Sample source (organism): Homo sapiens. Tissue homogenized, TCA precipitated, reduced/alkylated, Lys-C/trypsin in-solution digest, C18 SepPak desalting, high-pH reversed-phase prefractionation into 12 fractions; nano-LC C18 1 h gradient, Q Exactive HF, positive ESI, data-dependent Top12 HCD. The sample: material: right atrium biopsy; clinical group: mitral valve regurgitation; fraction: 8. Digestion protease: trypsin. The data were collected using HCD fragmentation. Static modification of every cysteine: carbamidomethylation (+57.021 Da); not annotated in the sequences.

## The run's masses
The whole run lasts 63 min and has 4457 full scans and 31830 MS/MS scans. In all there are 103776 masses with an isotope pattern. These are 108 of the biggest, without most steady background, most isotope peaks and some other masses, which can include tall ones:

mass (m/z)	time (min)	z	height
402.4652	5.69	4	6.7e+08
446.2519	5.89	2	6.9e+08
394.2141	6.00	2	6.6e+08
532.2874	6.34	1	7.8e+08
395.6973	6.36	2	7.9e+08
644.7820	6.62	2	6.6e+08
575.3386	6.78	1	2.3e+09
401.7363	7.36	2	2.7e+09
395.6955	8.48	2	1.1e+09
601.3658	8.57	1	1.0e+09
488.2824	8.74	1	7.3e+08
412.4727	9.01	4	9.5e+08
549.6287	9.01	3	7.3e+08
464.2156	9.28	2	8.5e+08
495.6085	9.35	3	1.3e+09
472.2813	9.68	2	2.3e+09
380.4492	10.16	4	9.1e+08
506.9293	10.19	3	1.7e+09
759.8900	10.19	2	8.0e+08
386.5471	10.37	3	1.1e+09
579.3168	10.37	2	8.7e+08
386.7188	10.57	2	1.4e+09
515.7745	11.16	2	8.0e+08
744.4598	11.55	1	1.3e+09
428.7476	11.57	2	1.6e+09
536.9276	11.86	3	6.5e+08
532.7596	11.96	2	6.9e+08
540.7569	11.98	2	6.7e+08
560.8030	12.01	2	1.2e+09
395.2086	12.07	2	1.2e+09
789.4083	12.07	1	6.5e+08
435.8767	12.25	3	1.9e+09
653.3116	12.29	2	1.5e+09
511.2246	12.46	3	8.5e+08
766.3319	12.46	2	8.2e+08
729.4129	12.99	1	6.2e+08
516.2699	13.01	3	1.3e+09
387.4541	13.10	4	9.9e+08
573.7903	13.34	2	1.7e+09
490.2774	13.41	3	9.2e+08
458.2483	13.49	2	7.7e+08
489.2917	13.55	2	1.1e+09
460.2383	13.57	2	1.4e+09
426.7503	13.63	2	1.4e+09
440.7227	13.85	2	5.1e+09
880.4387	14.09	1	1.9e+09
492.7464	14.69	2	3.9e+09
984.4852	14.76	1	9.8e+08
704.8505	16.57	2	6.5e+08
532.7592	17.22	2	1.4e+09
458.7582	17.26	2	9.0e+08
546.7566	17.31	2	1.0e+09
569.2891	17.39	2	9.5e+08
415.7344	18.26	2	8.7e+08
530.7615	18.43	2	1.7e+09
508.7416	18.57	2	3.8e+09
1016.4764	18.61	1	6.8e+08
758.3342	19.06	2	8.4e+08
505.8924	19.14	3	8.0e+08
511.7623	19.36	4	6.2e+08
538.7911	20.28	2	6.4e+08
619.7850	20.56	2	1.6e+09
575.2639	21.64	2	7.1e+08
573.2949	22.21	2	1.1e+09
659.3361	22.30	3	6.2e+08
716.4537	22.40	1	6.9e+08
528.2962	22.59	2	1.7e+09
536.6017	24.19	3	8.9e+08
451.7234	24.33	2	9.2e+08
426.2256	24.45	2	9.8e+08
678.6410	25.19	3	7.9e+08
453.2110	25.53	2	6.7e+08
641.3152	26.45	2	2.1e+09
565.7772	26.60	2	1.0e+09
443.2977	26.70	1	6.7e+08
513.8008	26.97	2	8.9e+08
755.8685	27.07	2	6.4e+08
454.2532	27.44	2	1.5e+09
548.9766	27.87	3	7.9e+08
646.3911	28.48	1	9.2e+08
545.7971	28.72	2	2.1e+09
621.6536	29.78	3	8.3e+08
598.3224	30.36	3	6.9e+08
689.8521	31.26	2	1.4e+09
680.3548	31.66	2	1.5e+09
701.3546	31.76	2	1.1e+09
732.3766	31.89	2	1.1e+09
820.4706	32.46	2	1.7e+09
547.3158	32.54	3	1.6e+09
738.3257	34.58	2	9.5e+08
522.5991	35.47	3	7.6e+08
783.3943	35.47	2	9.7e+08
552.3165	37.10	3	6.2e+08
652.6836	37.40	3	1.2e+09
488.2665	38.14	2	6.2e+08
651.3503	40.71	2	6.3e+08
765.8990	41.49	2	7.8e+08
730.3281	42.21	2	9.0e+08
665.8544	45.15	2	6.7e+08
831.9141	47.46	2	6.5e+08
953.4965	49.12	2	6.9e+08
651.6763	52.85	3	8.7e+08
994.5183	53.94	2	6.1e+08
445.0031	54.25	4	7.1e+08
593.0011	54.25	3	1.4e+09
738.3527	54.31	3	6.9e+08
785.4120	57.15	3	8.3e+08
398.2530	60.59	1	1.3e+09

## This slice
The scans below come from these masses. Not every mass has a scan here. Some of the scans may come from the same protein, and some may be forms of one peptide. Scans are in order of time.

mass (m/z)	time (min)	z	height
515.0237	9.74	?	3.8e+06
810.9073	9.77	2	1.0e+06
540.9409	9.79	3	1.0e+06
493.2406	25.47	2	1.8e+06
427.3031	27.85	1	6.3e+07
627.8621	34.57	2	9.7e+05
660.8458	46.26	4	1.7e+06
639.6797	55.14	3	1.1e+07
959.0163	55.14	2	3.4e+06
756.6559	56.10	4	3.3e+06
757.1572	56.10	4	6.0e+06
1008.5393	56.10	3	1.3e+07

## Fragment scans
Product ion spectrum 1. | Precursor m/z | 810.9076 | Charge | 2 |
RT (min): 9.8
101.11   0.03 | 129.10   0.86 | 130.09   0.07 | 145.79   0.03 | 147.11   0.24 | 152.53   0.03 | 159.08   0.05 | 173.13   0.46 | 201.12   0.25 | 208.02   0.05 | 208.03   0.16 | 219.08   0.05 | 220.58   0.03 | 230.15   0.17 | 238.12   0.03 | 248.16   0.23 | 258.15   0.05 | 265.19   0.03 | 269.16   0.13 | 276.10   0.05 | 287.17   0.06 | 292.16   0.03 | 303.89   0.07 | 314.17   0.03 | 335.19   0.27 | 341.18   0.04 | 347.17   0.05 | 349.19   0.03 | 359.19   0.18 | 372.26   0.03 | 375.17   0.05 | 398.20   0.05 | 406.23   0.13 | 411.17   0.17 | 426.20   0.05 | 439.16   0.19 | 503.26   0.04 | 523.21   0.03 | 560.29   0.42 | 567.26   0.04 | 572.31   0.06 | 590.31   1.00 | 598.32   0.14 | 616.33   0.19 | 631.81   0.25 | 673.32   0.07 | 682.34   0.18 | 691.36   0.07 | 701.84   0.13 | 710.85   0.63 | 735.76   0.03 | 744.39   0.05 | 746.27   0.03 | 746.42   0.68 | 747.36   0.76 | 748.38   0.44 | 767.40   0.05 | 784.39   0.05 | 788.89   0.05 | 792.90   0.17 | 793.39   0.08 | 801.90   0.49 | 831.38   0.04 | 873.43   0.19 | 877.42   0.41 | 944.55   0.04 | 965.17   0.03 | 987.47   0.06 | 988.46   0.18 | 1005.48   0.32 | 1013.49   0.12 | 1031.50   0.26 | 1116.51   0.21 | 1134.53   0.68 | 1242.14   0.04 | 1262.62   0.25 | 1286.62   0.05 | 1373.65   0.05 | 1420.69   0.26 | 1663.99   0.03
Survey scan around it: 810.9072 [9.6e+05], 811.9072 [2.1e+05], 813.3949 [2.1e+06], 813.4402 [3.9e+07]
Candidate peptides:
1. SIGTKEQEGTPSASTK	0.99
From: Caskin-2 (CASKIN2, Q8WXE0)
Annotated peaks:
y1	147.11
y2	248.16
y3	335.19
y4	406.23
y6	590.31
y7	691.36
y8	748.38
y9	877.42
y10	1005.48
y11	1134.53
y12	1262.62
y12²⁺	631.81
y13²⁺	682.34
y14	1420.69
y14²⁺	710.85
y15²⁺	767.40
b2	201.12
b3	258.15
b4	359.19
b6	616.33
b7	744.39
b8	873.43
b10	1031.50
b13	1286.62
b14	1373.65
y1-H2O	129.10
y1-NH3	130.09
y6-H2O	572.31
y10-H2O	987.47
y10-NH3	988.46
y11-H2O	1116.51
y14-H2O²⁺	701.84
b4-H2O	341.18
b6-H2O	598.32
b10-H2O	1013.49
a2	173.13
a3	230.15
p-H2O²⁺	801.90
int(GT)	159.08
int(GTK-H2O)	269.16
int(GTK)	287.17
K immonium	101.11

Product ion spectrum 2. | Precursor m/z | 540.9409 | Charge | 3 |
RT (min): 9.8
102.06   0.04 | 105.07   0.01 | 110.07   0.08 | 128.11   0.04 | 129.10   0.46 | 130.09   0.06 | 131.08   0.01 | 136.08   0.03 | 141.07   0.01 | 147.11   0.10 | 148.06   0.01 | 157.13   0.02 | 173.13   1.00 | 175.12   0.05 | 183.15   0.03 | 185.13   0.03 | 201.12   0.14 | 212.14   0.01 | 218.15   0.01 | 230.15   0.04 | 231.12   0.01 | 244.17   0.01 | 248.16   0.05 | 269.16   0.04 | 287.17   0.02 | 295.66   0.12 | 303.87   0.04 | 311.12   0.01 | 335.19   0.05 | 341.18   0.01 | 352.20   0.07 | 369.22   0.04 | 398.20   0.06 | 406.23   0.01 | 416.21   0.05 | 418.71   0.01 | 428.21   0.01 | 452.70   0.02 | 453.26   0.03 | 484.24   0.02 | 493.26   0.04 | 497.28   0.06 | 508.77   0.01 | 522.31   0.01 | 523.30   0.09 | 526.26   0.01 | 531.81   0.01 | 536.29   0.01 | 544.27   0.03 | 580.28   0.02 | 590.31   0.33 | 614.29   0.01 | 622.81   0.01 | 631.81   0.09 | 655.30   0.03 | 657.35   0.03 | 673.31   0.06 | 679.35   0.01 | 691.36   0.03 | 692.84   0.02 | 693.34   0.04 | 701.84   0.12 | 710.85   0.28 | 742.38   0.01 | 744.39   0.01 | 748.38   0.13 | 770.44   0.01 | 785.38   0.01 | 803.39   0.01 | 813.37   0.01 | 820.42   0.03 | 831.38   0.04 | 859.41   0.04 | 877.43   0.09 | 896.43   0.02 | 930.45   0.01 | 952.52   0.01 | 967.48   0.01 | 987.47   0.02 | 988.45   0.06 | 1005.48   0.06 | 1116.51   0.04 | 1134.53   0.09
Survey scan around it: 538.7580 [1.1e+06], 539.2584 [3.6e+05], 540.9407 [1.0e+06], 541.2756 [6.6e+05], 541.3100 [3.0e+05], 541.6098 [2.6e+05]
The same neutral mass as scan 1, in a different charge state and at about the same time. Recurring here: scan 1's y6, y7, y8, y9, y10, y11, y12²⁺ and y14²⁺.
Candidate peptides:
1. SIGTKEQEGTPSASTK	0.99
From: Caskin-2 (CASKIN2, Q8WXE0)
Annotated peaks:
y1	147.11
y2	248.16
y3	335.19
y4	406.23
y5	493.26
y6	590.31
y6²⁺	295.66
y7	691.36
y8	748.38
y9	877.43
y10	1005.48
y11	1134.53
y12²⁺	631.81
y14²⁺	710.85
b2	201.12
b7	744.39
b9	930.45
y1-H2O	129.10
y1-NH3	130.09
y9-H2O	859.41
y10-H2O	987.47
y10-NH3	988.45
y11-H2O	1116.51
y12-H2O²⁺	622.81
y14-H2O²⁺	701.84
b4-H2O	341.18
b8-H2O²⁺	428.21
a2	173.13
a3	230.15
int(GTK-H2O)	269.16
int(GTK)	287.17
int(GTKE)	416.21
E immonium	102.06

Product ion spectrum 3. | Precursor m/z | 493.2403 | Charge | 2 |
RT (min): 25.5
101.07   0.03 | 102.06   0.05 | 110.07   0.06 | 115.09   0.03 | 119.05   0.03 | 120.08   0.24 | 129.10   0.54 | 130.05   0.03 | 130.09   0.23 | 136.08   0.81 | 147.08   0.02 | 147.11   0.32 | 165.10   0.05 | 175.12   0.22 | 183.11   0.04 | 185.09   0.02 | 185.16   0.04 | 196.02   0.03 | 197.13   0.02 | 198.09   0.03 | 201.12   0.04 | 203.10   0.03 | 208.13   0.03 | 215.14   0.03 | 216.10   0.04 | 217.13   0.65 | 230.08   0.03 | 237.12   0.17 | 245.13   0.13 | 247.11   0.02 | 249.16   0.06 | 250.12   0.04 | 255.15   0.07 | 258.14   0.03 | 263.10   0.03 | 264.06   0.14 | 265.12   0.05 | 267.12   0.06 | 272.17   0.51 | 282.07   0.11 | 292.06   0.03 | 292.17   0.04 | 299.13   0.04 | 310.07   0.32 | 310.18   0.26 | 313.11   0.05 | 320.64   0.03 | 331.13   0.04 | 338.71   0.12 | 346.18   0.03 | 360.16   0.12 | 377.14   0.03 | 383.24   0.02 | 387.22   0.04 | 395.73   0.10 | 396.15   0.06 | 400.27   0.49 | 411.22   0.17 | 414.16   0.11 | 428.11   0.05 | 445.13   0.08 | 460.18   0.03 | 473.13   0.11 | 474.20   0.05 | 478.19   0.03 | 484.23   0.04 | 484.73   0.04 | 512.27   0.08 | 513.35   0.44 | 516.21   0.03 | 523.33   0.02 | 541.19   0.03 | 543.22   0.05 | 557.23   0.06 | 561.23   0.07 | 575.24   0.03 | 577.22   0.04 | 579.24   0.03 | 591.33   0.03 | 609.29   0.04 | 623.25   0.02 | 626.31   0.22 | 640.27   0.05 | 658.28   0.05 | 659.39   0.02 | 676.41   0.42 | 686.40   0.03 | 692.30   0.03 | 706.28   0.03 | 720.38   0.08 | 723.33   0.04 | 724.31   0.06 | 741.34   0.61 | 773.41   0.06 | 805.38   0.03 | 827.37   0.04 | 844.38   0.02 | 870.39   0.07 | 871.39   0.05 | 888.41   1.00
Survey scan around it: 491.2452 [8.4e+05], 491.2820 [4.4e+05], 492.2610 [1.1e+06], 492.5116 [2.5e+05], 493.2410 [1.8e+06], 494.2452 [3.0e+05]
Candidate peptides:
1. PFDNTTYK	0.90
From: NADH dehydrogenase [ubiquinone] flavoprotein 3, mitochondrial (NDUFV3, P56181)
Annotated peaks:
y1	147.11
y2	310.18
y3	411.22
y4	512.27
y5	626.31
y6	741.34
y7	888.41
b2	245.13
b3	360.16
b4	474.20
b5	575.24
y1-H2O	129.10
y1-NH3	130.09
y2-H2O	292.17
y5-NH3	609.29
y6-H2O	723.33
y7-H2O	870.39
y7-NH3	871.39
b5-H2O	557.23
b6-H2O	658.28
a2	217.13
p-H2O²⁺	484.23
p-NH3²⁺	484.73
int(TT-H2O)	185.09
int(NT-H2O)	198.09
int(TT)	203.10
int(NT)	216.10
int(DN)	230.08
int(TY-CO)	237.12
int(TY-H2O)	247.11
int(FD)	263.10
int(TY)	265.12
int(DNT-H2O)	313.11
int(DNT)	331.13
int(FDN)	377.14
int(FDNT)	478.19
F immonium	120.08
Y immonium	136.08

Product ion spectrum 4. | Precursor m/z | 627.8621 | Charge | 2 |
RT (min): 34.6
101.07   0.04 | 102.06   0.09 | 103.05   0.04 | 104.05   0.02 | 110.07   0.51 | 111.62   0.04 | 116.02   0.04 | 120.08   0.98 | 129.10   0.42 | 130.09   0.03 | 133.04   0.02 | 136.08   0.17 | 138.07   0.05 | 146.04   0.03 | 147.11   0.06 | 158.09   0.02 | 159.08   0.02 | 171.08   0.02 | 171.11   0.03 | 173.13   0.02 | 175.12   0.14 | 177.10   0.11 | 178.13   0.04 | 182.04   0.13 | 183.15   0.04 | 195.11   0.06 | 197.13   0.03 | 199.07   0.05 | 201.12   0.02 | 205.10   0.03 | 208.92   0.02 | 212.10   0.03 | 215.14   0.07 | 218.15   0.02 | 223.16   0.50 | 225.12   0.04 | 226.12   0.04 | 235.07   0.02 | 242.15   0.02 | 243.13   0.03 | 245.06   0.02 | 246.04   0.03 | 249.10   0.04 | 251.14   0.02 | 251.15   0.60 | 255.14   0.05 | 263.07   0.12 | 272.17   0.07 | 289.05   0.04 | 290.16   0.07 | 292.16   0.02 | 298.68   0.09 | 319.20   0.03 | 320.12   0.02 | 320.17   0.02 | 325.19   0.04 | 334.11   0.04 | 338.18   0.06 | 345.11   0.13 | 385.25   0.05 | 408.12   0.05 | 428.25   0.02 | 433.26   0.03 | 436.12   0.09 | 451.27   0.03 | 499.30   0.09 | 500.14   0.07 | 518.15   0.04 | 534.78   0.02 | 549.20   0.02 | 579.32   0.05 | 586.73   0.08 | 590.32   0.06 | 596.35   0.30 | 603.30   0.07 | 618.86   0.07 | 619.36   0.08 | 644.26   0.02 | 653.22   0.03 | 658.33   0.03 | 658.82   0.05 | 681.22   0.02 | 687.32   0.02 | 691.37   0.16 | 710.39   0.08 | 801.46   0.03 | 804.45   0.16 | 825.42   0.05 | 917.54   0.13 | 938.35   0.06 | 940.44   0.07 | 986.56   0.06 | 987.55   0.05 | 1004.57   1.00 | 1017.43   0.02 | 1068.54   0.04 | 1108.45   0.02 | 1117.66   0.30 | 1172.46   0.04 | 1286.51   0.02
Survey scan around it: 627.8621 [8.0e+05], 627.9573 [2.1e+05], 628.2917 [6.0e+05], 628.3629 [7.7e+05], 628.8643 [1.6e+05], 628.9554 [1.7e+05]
Candidate peptides:
1. HLSLLTTLSNR	0.99
From: Vitamin D-binding protein (GC, P02774)
Annotated peaks:
y1	175.12
y5	590.32
y6	691.37
y7	804.45
y8	917.54
y9	1004.57
y10	1117.66
b2	251.15
b3	338.18
b4	451.27
y1-NH3	158.09
y9-H2O	986.56
b3-H2O	320.17
b4-H2O	433.26
a2	223.16
p-H2O²⁺	618.86
int(LS-CO)	173.13
int(LT-H2O)	197.13
int(LS)	201.12
int(LT)	215.14
H immonium	110.07
p-H2O²⁺ iso1	619.36

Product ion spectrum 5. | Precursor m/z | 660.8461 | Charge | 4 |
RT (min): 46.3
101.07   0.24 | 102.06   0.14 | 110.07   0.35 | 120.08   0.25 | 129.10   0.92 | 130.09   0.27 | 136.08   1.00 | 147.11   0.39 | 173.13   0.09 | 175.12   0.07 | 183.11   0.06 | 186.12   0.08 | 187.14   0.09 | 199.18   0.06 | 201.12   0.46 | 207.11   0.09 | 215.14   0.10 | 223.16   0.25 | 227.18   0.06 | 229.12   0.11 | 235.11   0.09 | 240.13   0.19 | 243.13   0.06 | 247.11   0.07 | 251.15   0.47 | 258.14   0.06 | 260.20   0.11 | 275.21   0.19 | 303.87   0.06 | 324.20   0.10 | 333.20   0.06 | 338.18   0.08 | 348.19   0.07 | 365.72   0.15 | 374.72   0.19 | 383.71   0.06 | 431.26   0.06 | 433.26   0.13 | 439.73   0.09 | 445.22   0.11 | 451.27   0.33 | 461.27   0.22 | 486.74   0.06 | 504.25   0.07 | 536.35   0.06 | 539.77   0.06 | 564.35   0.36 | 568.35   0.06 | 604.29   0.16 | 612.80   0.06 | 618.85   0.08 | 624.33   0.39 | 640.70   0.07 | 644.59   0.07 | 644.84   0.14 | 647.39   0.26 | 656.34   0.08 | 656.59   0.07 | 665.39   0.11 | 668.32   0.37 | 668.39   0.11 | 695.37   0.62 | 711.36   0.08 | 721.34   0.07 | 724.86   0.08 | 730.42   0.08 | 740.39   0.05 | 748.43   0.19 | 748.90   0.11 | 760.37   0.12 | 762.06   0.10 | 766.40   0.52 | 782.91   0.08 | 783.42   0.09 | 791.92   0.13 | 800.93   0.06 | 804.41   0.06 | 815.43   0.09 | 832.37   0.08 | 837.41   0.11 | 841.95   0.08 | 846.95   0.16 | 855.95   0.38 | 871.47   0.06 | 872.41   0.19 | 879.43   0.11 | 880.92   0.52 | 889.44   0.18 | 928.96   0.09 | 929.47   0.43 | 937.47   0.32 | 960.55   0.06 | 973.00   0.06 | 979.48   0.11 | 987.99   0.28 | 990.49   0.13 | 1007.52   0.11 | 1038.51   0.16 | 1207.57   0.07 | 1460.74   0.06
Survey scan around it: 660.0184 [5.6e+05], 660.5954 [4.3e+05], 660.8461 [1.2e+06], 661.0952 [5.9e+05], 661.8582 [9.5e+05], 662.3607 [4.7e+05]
Candidate peptides:
1. HLSLLTTLSNRVCSQYAAYGEKK picked at isotope +1	0.99
From: Vitamin D-binding protein (GC, P02774)
Annotated peaks:
y1	147.11
y2	275.21
y4	461.27
y5	624.33
y6	695.37
y6²⁺	348.19
y7	766.40
y7²⁺	383.71
y8	929.47
y14²⁺	837.41
y15²⁺	880.92
y17²⁺	987.99
y18²⁺	1038.51
b2	251.15
b3	338.18
b4	451.27
b5	564.35
b6	665.39
b6²⁺	333.20
b11²⁺	618.85
b12²⁺	668.39
b14²⁺	791.92
b15²⁺	855.95
b17²⁺	973.00
y1-H2O	129.10
y1-NH3	130.09
y15-NH3²⁺	872.41
y17-NH3²⁺	979.48
b4-H2O	433.26
b6-H2O	647.39
b6-H2O²⁺	324.20
b7-H2O²⁺	374.72
b8-H2O²⁺	431.26
b14-H2O²⁺	782.91
b15-H2O²⁺	846.95
a2	223.16
a5	536.35
p-NH3⁴⁺	656.34
int(LS-CO)	173.13
int(LS-H2O)	183.11
int(LT-CO)	187.14
int(LL-CO)	199.18
int(LS)	201.12
int(YA-CO)	207.11
int(LT)	215.14
int(LL)	227.18
int(YA)	235.11
int(EK-H2O)	240.13
int(EK)	258.14
Q immonium	101.07
E immonium	102.06
H immonium	110.07
Y immonium	136.08
p-NH3⁴⁺ iso1	656.59
b14-H2O²⁺ iso1	783.42

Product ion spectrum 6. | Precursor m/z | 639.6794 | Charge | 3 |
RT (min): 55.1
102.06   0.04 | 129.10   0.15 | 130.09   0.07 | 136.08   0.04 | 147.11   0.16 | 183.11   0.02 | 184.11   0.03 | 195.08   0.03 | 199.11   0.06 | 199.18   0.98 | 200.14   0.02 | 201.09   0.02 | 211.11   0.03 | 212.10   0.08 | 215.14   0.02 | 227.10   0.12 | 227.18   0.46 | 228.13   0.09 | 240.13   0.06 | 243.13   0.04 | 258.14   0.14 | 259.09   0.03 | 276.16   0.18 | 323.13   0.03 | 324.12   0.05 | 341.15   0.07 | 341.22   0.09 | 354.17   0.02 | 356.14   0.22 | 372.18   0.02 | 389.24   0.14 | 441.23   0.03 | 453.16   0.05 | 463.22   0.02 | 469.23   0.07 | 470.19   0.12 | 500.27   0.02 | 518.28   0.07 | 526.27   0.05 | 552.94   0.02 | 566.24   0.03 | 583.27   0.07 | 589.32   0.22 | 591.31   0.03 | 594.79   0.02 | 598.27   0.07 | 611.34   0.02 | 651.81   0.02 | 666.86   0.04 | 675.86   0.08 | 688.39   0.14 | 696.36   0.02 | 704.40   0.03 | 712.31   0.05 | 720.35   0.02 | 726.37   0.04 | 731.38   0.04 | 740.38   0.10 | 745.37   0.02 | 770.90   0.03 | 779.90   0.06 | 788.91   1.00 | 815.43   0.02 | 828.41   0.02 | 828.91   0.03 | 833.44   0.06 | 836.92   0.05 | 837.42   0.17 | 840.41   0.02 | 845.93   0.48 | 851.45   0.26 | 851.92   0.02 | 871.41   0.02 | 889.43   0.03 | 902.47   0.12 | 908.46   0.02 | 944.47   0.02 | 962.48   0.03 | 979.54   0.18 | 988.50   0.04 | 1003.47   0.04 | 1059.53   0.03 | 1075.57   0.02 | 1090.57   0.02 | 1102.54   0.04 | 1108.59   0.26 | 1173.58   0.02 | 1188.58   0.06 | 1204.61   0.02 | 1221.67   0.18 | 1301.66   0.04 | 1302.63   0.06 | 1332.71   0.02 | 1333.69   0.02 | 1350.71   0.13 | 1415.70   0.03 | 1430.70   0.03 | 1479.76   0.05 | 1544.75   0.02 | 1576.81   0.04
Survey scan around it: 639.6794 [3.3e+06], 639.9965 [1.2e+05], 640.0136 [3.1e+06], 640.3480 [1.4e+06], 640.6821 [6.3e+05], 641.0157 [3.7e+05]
Candidate peptides:
1. ILNPEEIEKYVAEIEK	0.99
From: Proteasome subunit alpha type-7 (PSMA7, O14818)
Annotated peaks:
y1	147.11
y2	276.16
y3	389.24
y4	518.28
y5	589.32
y6	688.39
y7	851.45
y8	979.54
y9	1108.59
y10	1221.67
y10²⁺	611.34
y11	1350.71
y11²⁺	675.86
y12	1479.76
y12²⁺	740.38
y13	1576.81
y13²⁺	788.91
y13³⁺	526.27
y14²⁺	845.93
y15²⁺	902.47
b2	227.18
b3	341.22
b6	696.36
y1-H2O	129.10
y1-NH3	130.09
y2-H2O	258.14
y4-H2O	500.27
y7-H2O	833.44
y9-H2O	1090.57
y11-H2O	1332.71
y11-NH3	1333.69
y11-H2O²⁺	666.86
y12-H2O²⁺	731.38
y13-H2O²⁺	779.90
y14-H2O²⁺	836.92
y14-NH3²⁺	837.42
a2	199.18
int(NP-CO)	184.11
int(PE-CO)	199.11
int(LN-CO)	200.14
int(AE)	201.09
int(NP)	212.10
int(EI-CO)	215.14
int(PE)	227.10
int(LN)	228.13
int(EI)	243.13
int(EE)	259.09
int(NPE-H2O)	323.13
int(NPE)	341.15
int(EEI-H2O)	354.17
int(PEE)	356.14
int(EEI)	372.18
int(YVAE)	463.22
int(PEEI)	469.23
int(NPEE)	470.19
int(PEEIE)	598.27
int(PEEIEK)	726.37
E immonium	102.06
Y immonium	136.08

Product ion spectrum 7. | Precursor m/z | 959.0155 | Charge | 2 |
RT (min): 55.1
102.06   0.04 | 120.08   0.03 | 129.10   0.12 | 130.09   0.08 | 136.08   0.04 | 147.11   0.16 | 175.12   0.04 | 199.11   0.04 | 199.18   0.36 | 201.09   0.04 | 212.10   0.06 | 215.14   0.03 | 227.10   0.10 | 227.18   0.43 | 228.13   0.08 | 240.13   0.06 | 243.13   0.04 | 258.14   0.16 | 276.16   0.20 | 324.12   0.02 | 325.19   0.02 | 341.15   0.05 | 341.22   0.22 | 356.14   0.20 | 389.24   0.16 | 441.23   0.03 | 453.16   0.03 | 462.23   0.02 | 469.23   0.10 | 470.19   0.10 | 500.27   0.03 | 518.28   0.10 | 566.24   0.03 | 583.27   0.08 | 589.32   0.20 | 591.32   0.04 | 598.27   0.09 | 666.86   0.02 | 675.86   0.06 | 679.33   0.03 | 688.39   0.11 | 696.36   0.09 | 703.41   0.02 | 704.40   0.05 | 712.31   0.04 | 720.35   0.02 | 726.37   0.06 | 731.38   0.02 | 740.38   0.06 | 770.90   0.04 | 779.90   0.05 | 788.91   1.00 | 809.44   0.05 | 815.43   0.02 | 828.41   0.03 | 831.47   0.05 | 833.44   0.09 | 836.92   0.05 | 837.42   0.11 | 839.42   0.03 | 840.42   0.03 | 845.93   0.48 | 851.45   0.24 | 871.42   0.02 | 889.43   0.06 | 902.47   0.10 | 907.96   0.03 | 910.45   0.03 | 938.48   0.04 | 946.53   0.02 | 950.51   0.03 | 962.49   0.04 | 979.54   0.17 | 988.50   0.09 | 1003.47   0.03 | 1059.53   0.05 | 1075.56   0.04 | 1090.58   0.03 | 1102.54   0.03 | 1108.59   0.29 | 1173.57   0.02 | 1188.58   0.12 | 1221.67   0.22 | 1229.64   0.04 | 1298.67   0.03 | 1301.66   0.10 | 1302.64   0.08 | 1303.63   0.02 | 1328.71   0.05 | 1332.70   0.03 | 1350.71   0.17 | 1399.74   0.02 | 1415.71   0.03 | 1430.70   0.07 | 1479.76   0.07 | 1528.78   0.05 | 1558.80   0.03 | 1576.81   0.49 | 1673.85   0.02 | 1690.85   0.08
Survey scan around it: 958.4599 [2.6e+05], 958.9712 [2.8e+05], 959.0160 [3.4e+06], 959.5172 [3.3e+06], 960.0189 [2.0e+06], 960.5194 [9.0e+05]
The same neutral mass as scan 6, at another charge and at about the same time. Recurring here: scan 6's y11, y11²⁺, y12, y12²⁺, y13, y13²⁺, y14²⁺ and y15²⁺.
Candidate peptides:
1. ILNPEEIEKYVAEIEK	0.99
From: Proteasome subunit alpha type-7 (PSMA7, O14818)
Annotated peaks:
y1	147.11
y2	276.16
y3	389.24
y4	518.28
y5	589.32
y6	688.39
y7	851.45
y8	979.54
y9	1108.59
y10	1221.67
y11	1350.71
y11²⁺	675.86
y12	1479.76
y12²⁺	740.38
y13	1576.81
y13²⁺	788.91
y14	1690.85
y14²⁺	845.93
y15²⁺	902.47
b2	227.18
b3	341.22
b6	696.36
b7	809.44
b8	938.48
b10	1229.64
b11	1328.71
b12	1399.74
b13	1528.78
y1-H2O	129.10
y1-NH3	130.09
y2-H2O	258.14
y4-H2O	500.27
y7-H2O	833.44
y9-H2O	1090.58
y11-H2O	1332.70
y11-H2O²⁺	666.86
y12-H2O²⁺	731.38
y13-H2O	1558.80
y13-H2O²⁺	779.90
y14-H2O²⁺	836.92
y14-NH3²⁺	837.42
b6-NH3	679.33
a2	199.18
p-NH3²⁺	950.51
int(PE-CO)	199.11
int(AE)	201.09
int(NP)	212.10
int(EI-CO)	215.14
int(PE)	227.10
int(LN)	228.13
int(EI)	243.13
int(LNP)	325.19
int(NPE)	341.15
int(PEE)	356.14
int(PEEI)	469.23
int(NPEE)	470.19
int(PEEIE)	598.27
int(PEEIEK)	726.37
E immonium	102.06
Y immonium	136.08

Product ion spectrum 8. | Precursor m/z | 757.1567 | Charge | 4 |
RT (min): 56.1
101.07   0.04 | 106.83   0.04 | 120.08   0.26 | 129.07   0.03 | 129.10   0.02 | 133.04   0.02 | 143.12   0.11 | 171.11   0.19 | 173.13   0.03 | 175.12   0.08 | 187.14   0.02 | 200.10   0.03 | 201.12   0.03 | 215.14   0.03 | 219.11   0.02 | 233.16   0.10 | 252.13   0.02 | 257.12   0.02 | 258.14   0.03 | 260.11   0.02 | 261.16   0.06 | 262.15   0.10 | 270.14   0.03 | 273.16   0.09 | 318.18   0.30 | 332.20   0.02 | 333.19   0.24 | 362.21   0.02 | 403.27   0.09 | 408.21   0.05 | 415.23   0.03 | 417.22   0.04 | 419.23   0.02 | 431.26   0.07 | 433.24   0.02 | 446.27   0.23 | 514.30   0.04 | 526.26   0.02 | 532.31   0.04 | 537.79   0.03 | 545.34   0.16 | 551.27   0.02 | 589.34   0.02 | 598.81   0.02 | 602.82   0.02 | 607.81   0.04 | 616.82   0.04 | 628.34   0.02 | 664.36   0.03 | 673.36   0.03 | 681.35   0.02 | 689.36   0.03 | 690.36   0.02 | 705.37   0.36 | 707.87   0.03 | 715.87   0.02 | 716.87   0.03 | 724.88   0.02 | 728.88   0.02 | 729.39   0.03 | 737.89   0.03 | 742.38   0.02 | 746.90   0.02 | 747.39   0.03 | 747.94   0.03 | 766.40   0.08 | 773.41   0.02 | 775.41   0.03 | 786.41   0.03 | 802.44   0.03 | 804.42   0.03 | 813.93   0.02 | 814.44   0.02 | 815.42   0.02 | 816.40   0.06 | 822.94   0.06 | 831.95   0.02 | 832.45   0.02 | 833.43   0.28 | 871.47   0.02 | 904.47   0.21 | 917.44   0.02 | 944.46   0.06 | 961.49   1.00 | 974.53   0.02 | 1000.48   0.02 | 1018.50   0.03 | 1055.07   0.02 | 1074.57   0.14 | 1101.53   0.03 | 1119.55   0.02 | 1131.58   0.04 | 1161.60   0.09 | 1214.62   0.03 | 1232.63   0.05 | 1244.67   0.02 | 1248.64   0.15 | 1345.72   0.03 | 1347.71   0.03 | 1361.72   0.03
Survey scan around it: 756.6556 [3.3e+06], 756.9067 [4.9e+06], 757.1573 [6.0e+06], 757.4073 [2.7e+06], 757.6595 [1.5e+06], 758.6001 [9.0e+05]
Candidate peptides:
1. VAFITGGGTGLGKGMTTLLSSLGAQCVIASR picked at isotope +2	0.99
From: 2,4-dienoyl-CoA reductase [(3E)-enoyl-CoA-producing], mitochondrial (DECR1, Q16698)
Annotated peaks:
y1	175.12
y2	262.15
y3	333.19
y4	446.27
y5	545.34
y6	705.37
y7	833.43
y7²⁺	417.22
y8	904.47
y9	961.49
y10	1074.57
y10²⁺	537.79
y11	1161.60
y12	1248.64
y13	1361.72
b2	171.11
b3	318.18
b4	431.26
b5	532.31
b6	589.34
b9	804.42
b11	974.53
b15	1347.71
b16²⁺	724.88
b17²⁺	775.41
b18²⁺	831.95
y7-H2O	815.42
y7-NH3	816.40
y7-H2O²⁺	408.21
y9-NH3	944.46
y14-NH3²⁺	729.39
b5-H2O	514.30
b7-H2O	628.34
b9-H2O	786.41
b16-H2O²⁺	715.87
b17-H2O²⁺	766.40
b18-H2O²⁺	822.94
a2	143.12
a4	403.27
int(GA)	129.07
int(LS-CO)	173.13
int(IT-CO)	187.14
int(AQ)	200.10
int(LS)	201.12
int(IT)	215.14
int(AF)	219.11
int(FI-CO)	233.16
int(GAQ)	257.12
int(SLG)	258.14
int(CV)	260.11
int(FI)	261.16
int(AFI)	332.20
int(FIT)	362.21
int(FITG)	419.23
int(AFIT)	433.24
Q immonium	101.07
F immonium	120.08
C(cam) immonium	133.04
b18²⁺ iso1	832.45

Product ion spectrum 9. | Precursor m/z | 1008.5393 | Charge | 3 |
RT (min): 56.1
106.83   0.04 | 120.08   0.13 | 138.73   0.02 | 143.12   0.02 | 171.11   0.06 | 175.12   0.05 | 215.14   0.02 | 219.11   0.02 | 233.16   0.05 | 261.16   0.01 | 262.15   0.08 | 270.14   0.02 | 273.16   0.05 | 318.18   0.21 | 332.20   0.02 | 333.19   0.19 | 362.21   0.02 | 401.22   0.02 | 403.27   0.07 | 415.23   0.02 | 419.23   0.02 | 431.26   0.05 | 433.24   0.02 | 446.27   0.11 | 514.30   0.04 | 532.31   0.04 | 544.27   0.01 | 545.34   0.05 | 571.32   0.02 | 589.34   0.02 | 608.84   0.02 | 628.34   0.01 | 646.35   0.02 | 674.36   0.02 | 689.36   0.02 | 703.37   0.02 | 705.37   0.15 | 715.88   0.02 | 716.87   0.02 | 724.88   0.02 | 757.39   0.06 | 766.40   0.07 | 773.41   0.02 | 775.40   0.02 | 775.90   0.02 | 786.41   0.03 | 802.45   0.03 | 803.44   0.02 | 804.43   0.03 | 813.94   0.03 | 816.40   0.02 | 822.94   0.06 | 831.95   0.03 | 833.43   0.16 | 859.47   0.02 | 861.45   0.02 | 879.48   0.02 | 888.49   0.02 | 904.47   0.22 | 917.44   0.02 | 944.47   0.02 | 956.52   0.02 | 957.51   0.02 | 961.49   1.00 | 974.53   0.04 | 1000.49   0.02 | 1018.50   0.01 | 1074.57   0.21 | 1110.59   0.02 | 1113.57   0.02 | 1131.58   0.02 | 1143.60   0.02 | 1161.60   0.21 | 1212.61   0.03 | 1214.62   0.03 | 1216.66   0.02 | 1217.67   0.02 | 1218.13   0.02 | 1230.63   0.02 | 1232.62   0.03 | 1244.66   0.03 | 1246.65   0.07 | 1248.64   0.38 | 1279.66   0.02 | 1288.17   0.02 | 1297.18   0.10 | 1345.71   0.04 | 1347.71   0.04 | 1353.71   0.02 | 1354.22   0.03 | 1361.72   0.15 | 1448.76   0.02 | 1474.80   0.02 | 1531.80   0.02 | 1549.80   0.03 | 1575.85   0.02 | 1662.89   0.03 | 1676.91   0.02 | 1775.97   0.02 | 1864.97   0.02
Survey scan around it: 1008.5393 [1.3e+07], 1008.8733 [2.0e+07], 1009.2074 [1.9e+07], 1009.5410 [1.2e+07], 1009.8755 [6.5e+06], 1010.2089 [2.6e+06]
Candidate peptides:
1. VAFITGGGTGLGKGMTTLLSSLGAQCVIASR	0.99
From: 2,4-dienoyl-CoA reductase [(3E)-enoyl-CoA-producing], mitochondrial (DECR1, Q16698)
Annotated peaks:
y1	175.12
y2	262.15
y3	333.19
y4	446.27
y5	545.34
y6	705.37
y7	833.43
y8	904.47
y9	961.49
y10	1074.57
y11	1161.60
y12	1248.64
y13	1361.72
y14	1474.80
y15	1575.85
y16	1676.91
y18	1864.97
y22²⁺	1110.59
y25²⁺	1218.13
y26²⁺	1246.65
y27²⁺	1297.18
y28²⁺	1353.71
b2	171.11
b3	318.18
b4	431.26
b5	532.31
b6	589.34
b7	646.35
b8	703.37
b9	804.43
b10	861.45
b11	974.53
b14	1216.66
b14²⁺	608.84
b15	1347.71
b15²⁺	674.36
b16	1448.76
b16²⁺	724.88
b17	1549.80
b17²⁺	775.40
b18	1662.89
b18²⁺	831.95
b19	1775.97
b19²⁺	888.49
y7-NH3	816.40
y9-NH3	944.47
y11-H2O	1143.60
y12-H2O	1230.63
y27-H2O²⁺	1288.17
b5-H2O	514.30
b6-H2O	571.32
b7-H2O	628.34
b9-H2O	786.41
b11-H2O	956.52
b16-H2O²⁺	715.88
b17-H2O	1531.80
b17-H2O²⁺	766.40
b18-H2O²⁺	822.94
b19-H2O²⁺	879.48
a2	143.12
a4	403.27
int(IT)	215.14
int(AF)	219.11
int(FI-CO)	233.16
int(FI)	261.16
int(AFI)	332.20
int(FIT)	362.21
int(FITG)	419.23
int(AFIT)	433.24
F immonium	120.08
b17²⁺ iso1	775.90
b11-H2O iso1	957.51
b14 iso1	1217.67
y28²⁺ iso1	1354.22

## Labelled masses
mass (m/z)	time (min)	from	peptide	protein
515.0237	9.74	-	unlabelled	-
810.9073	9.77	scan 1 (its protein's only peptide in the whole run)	SIGTKEQEGTPSASTK	CASKIN2 (rests on one peptide)
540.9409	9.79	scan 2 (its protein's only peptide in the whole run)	SIGTKEQEGTPSASTK	CASKIN2 (rests on one peptide)
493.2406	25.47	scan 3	PFDNTTYK	NDUFV3
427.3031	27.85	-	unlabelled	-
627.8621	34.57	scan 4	HLSLLTTLSNR	GC
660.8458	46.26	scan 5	HLSLLTTLSNRVCSQYAAYGEKK picked at isotope +1	GC
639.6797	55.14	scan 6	ILNPEEIEKYVAEIEK	PSMA7
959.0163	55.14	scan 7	ILNPEEIEKYVAEIEK	PSMA7
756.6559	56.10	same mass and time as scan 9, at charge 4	VAFITGGGTGLGKGMTTLLSSLGAQCVIASR	DECR1
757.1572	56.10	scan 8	VAFITGGGTGLGKGMTTLLSSLGAQCVIASR picked at isotope +2	DECR1
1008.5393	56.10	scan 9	VAFITGGGTGLGKGMTTLLSSLGAQCVIASR	DECR1

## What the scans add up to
- Scans 4 and 5: 2 peptides of Vitamin D-binding protein (GC, P02774). These scans cover residues 208-230 of its 474 residues.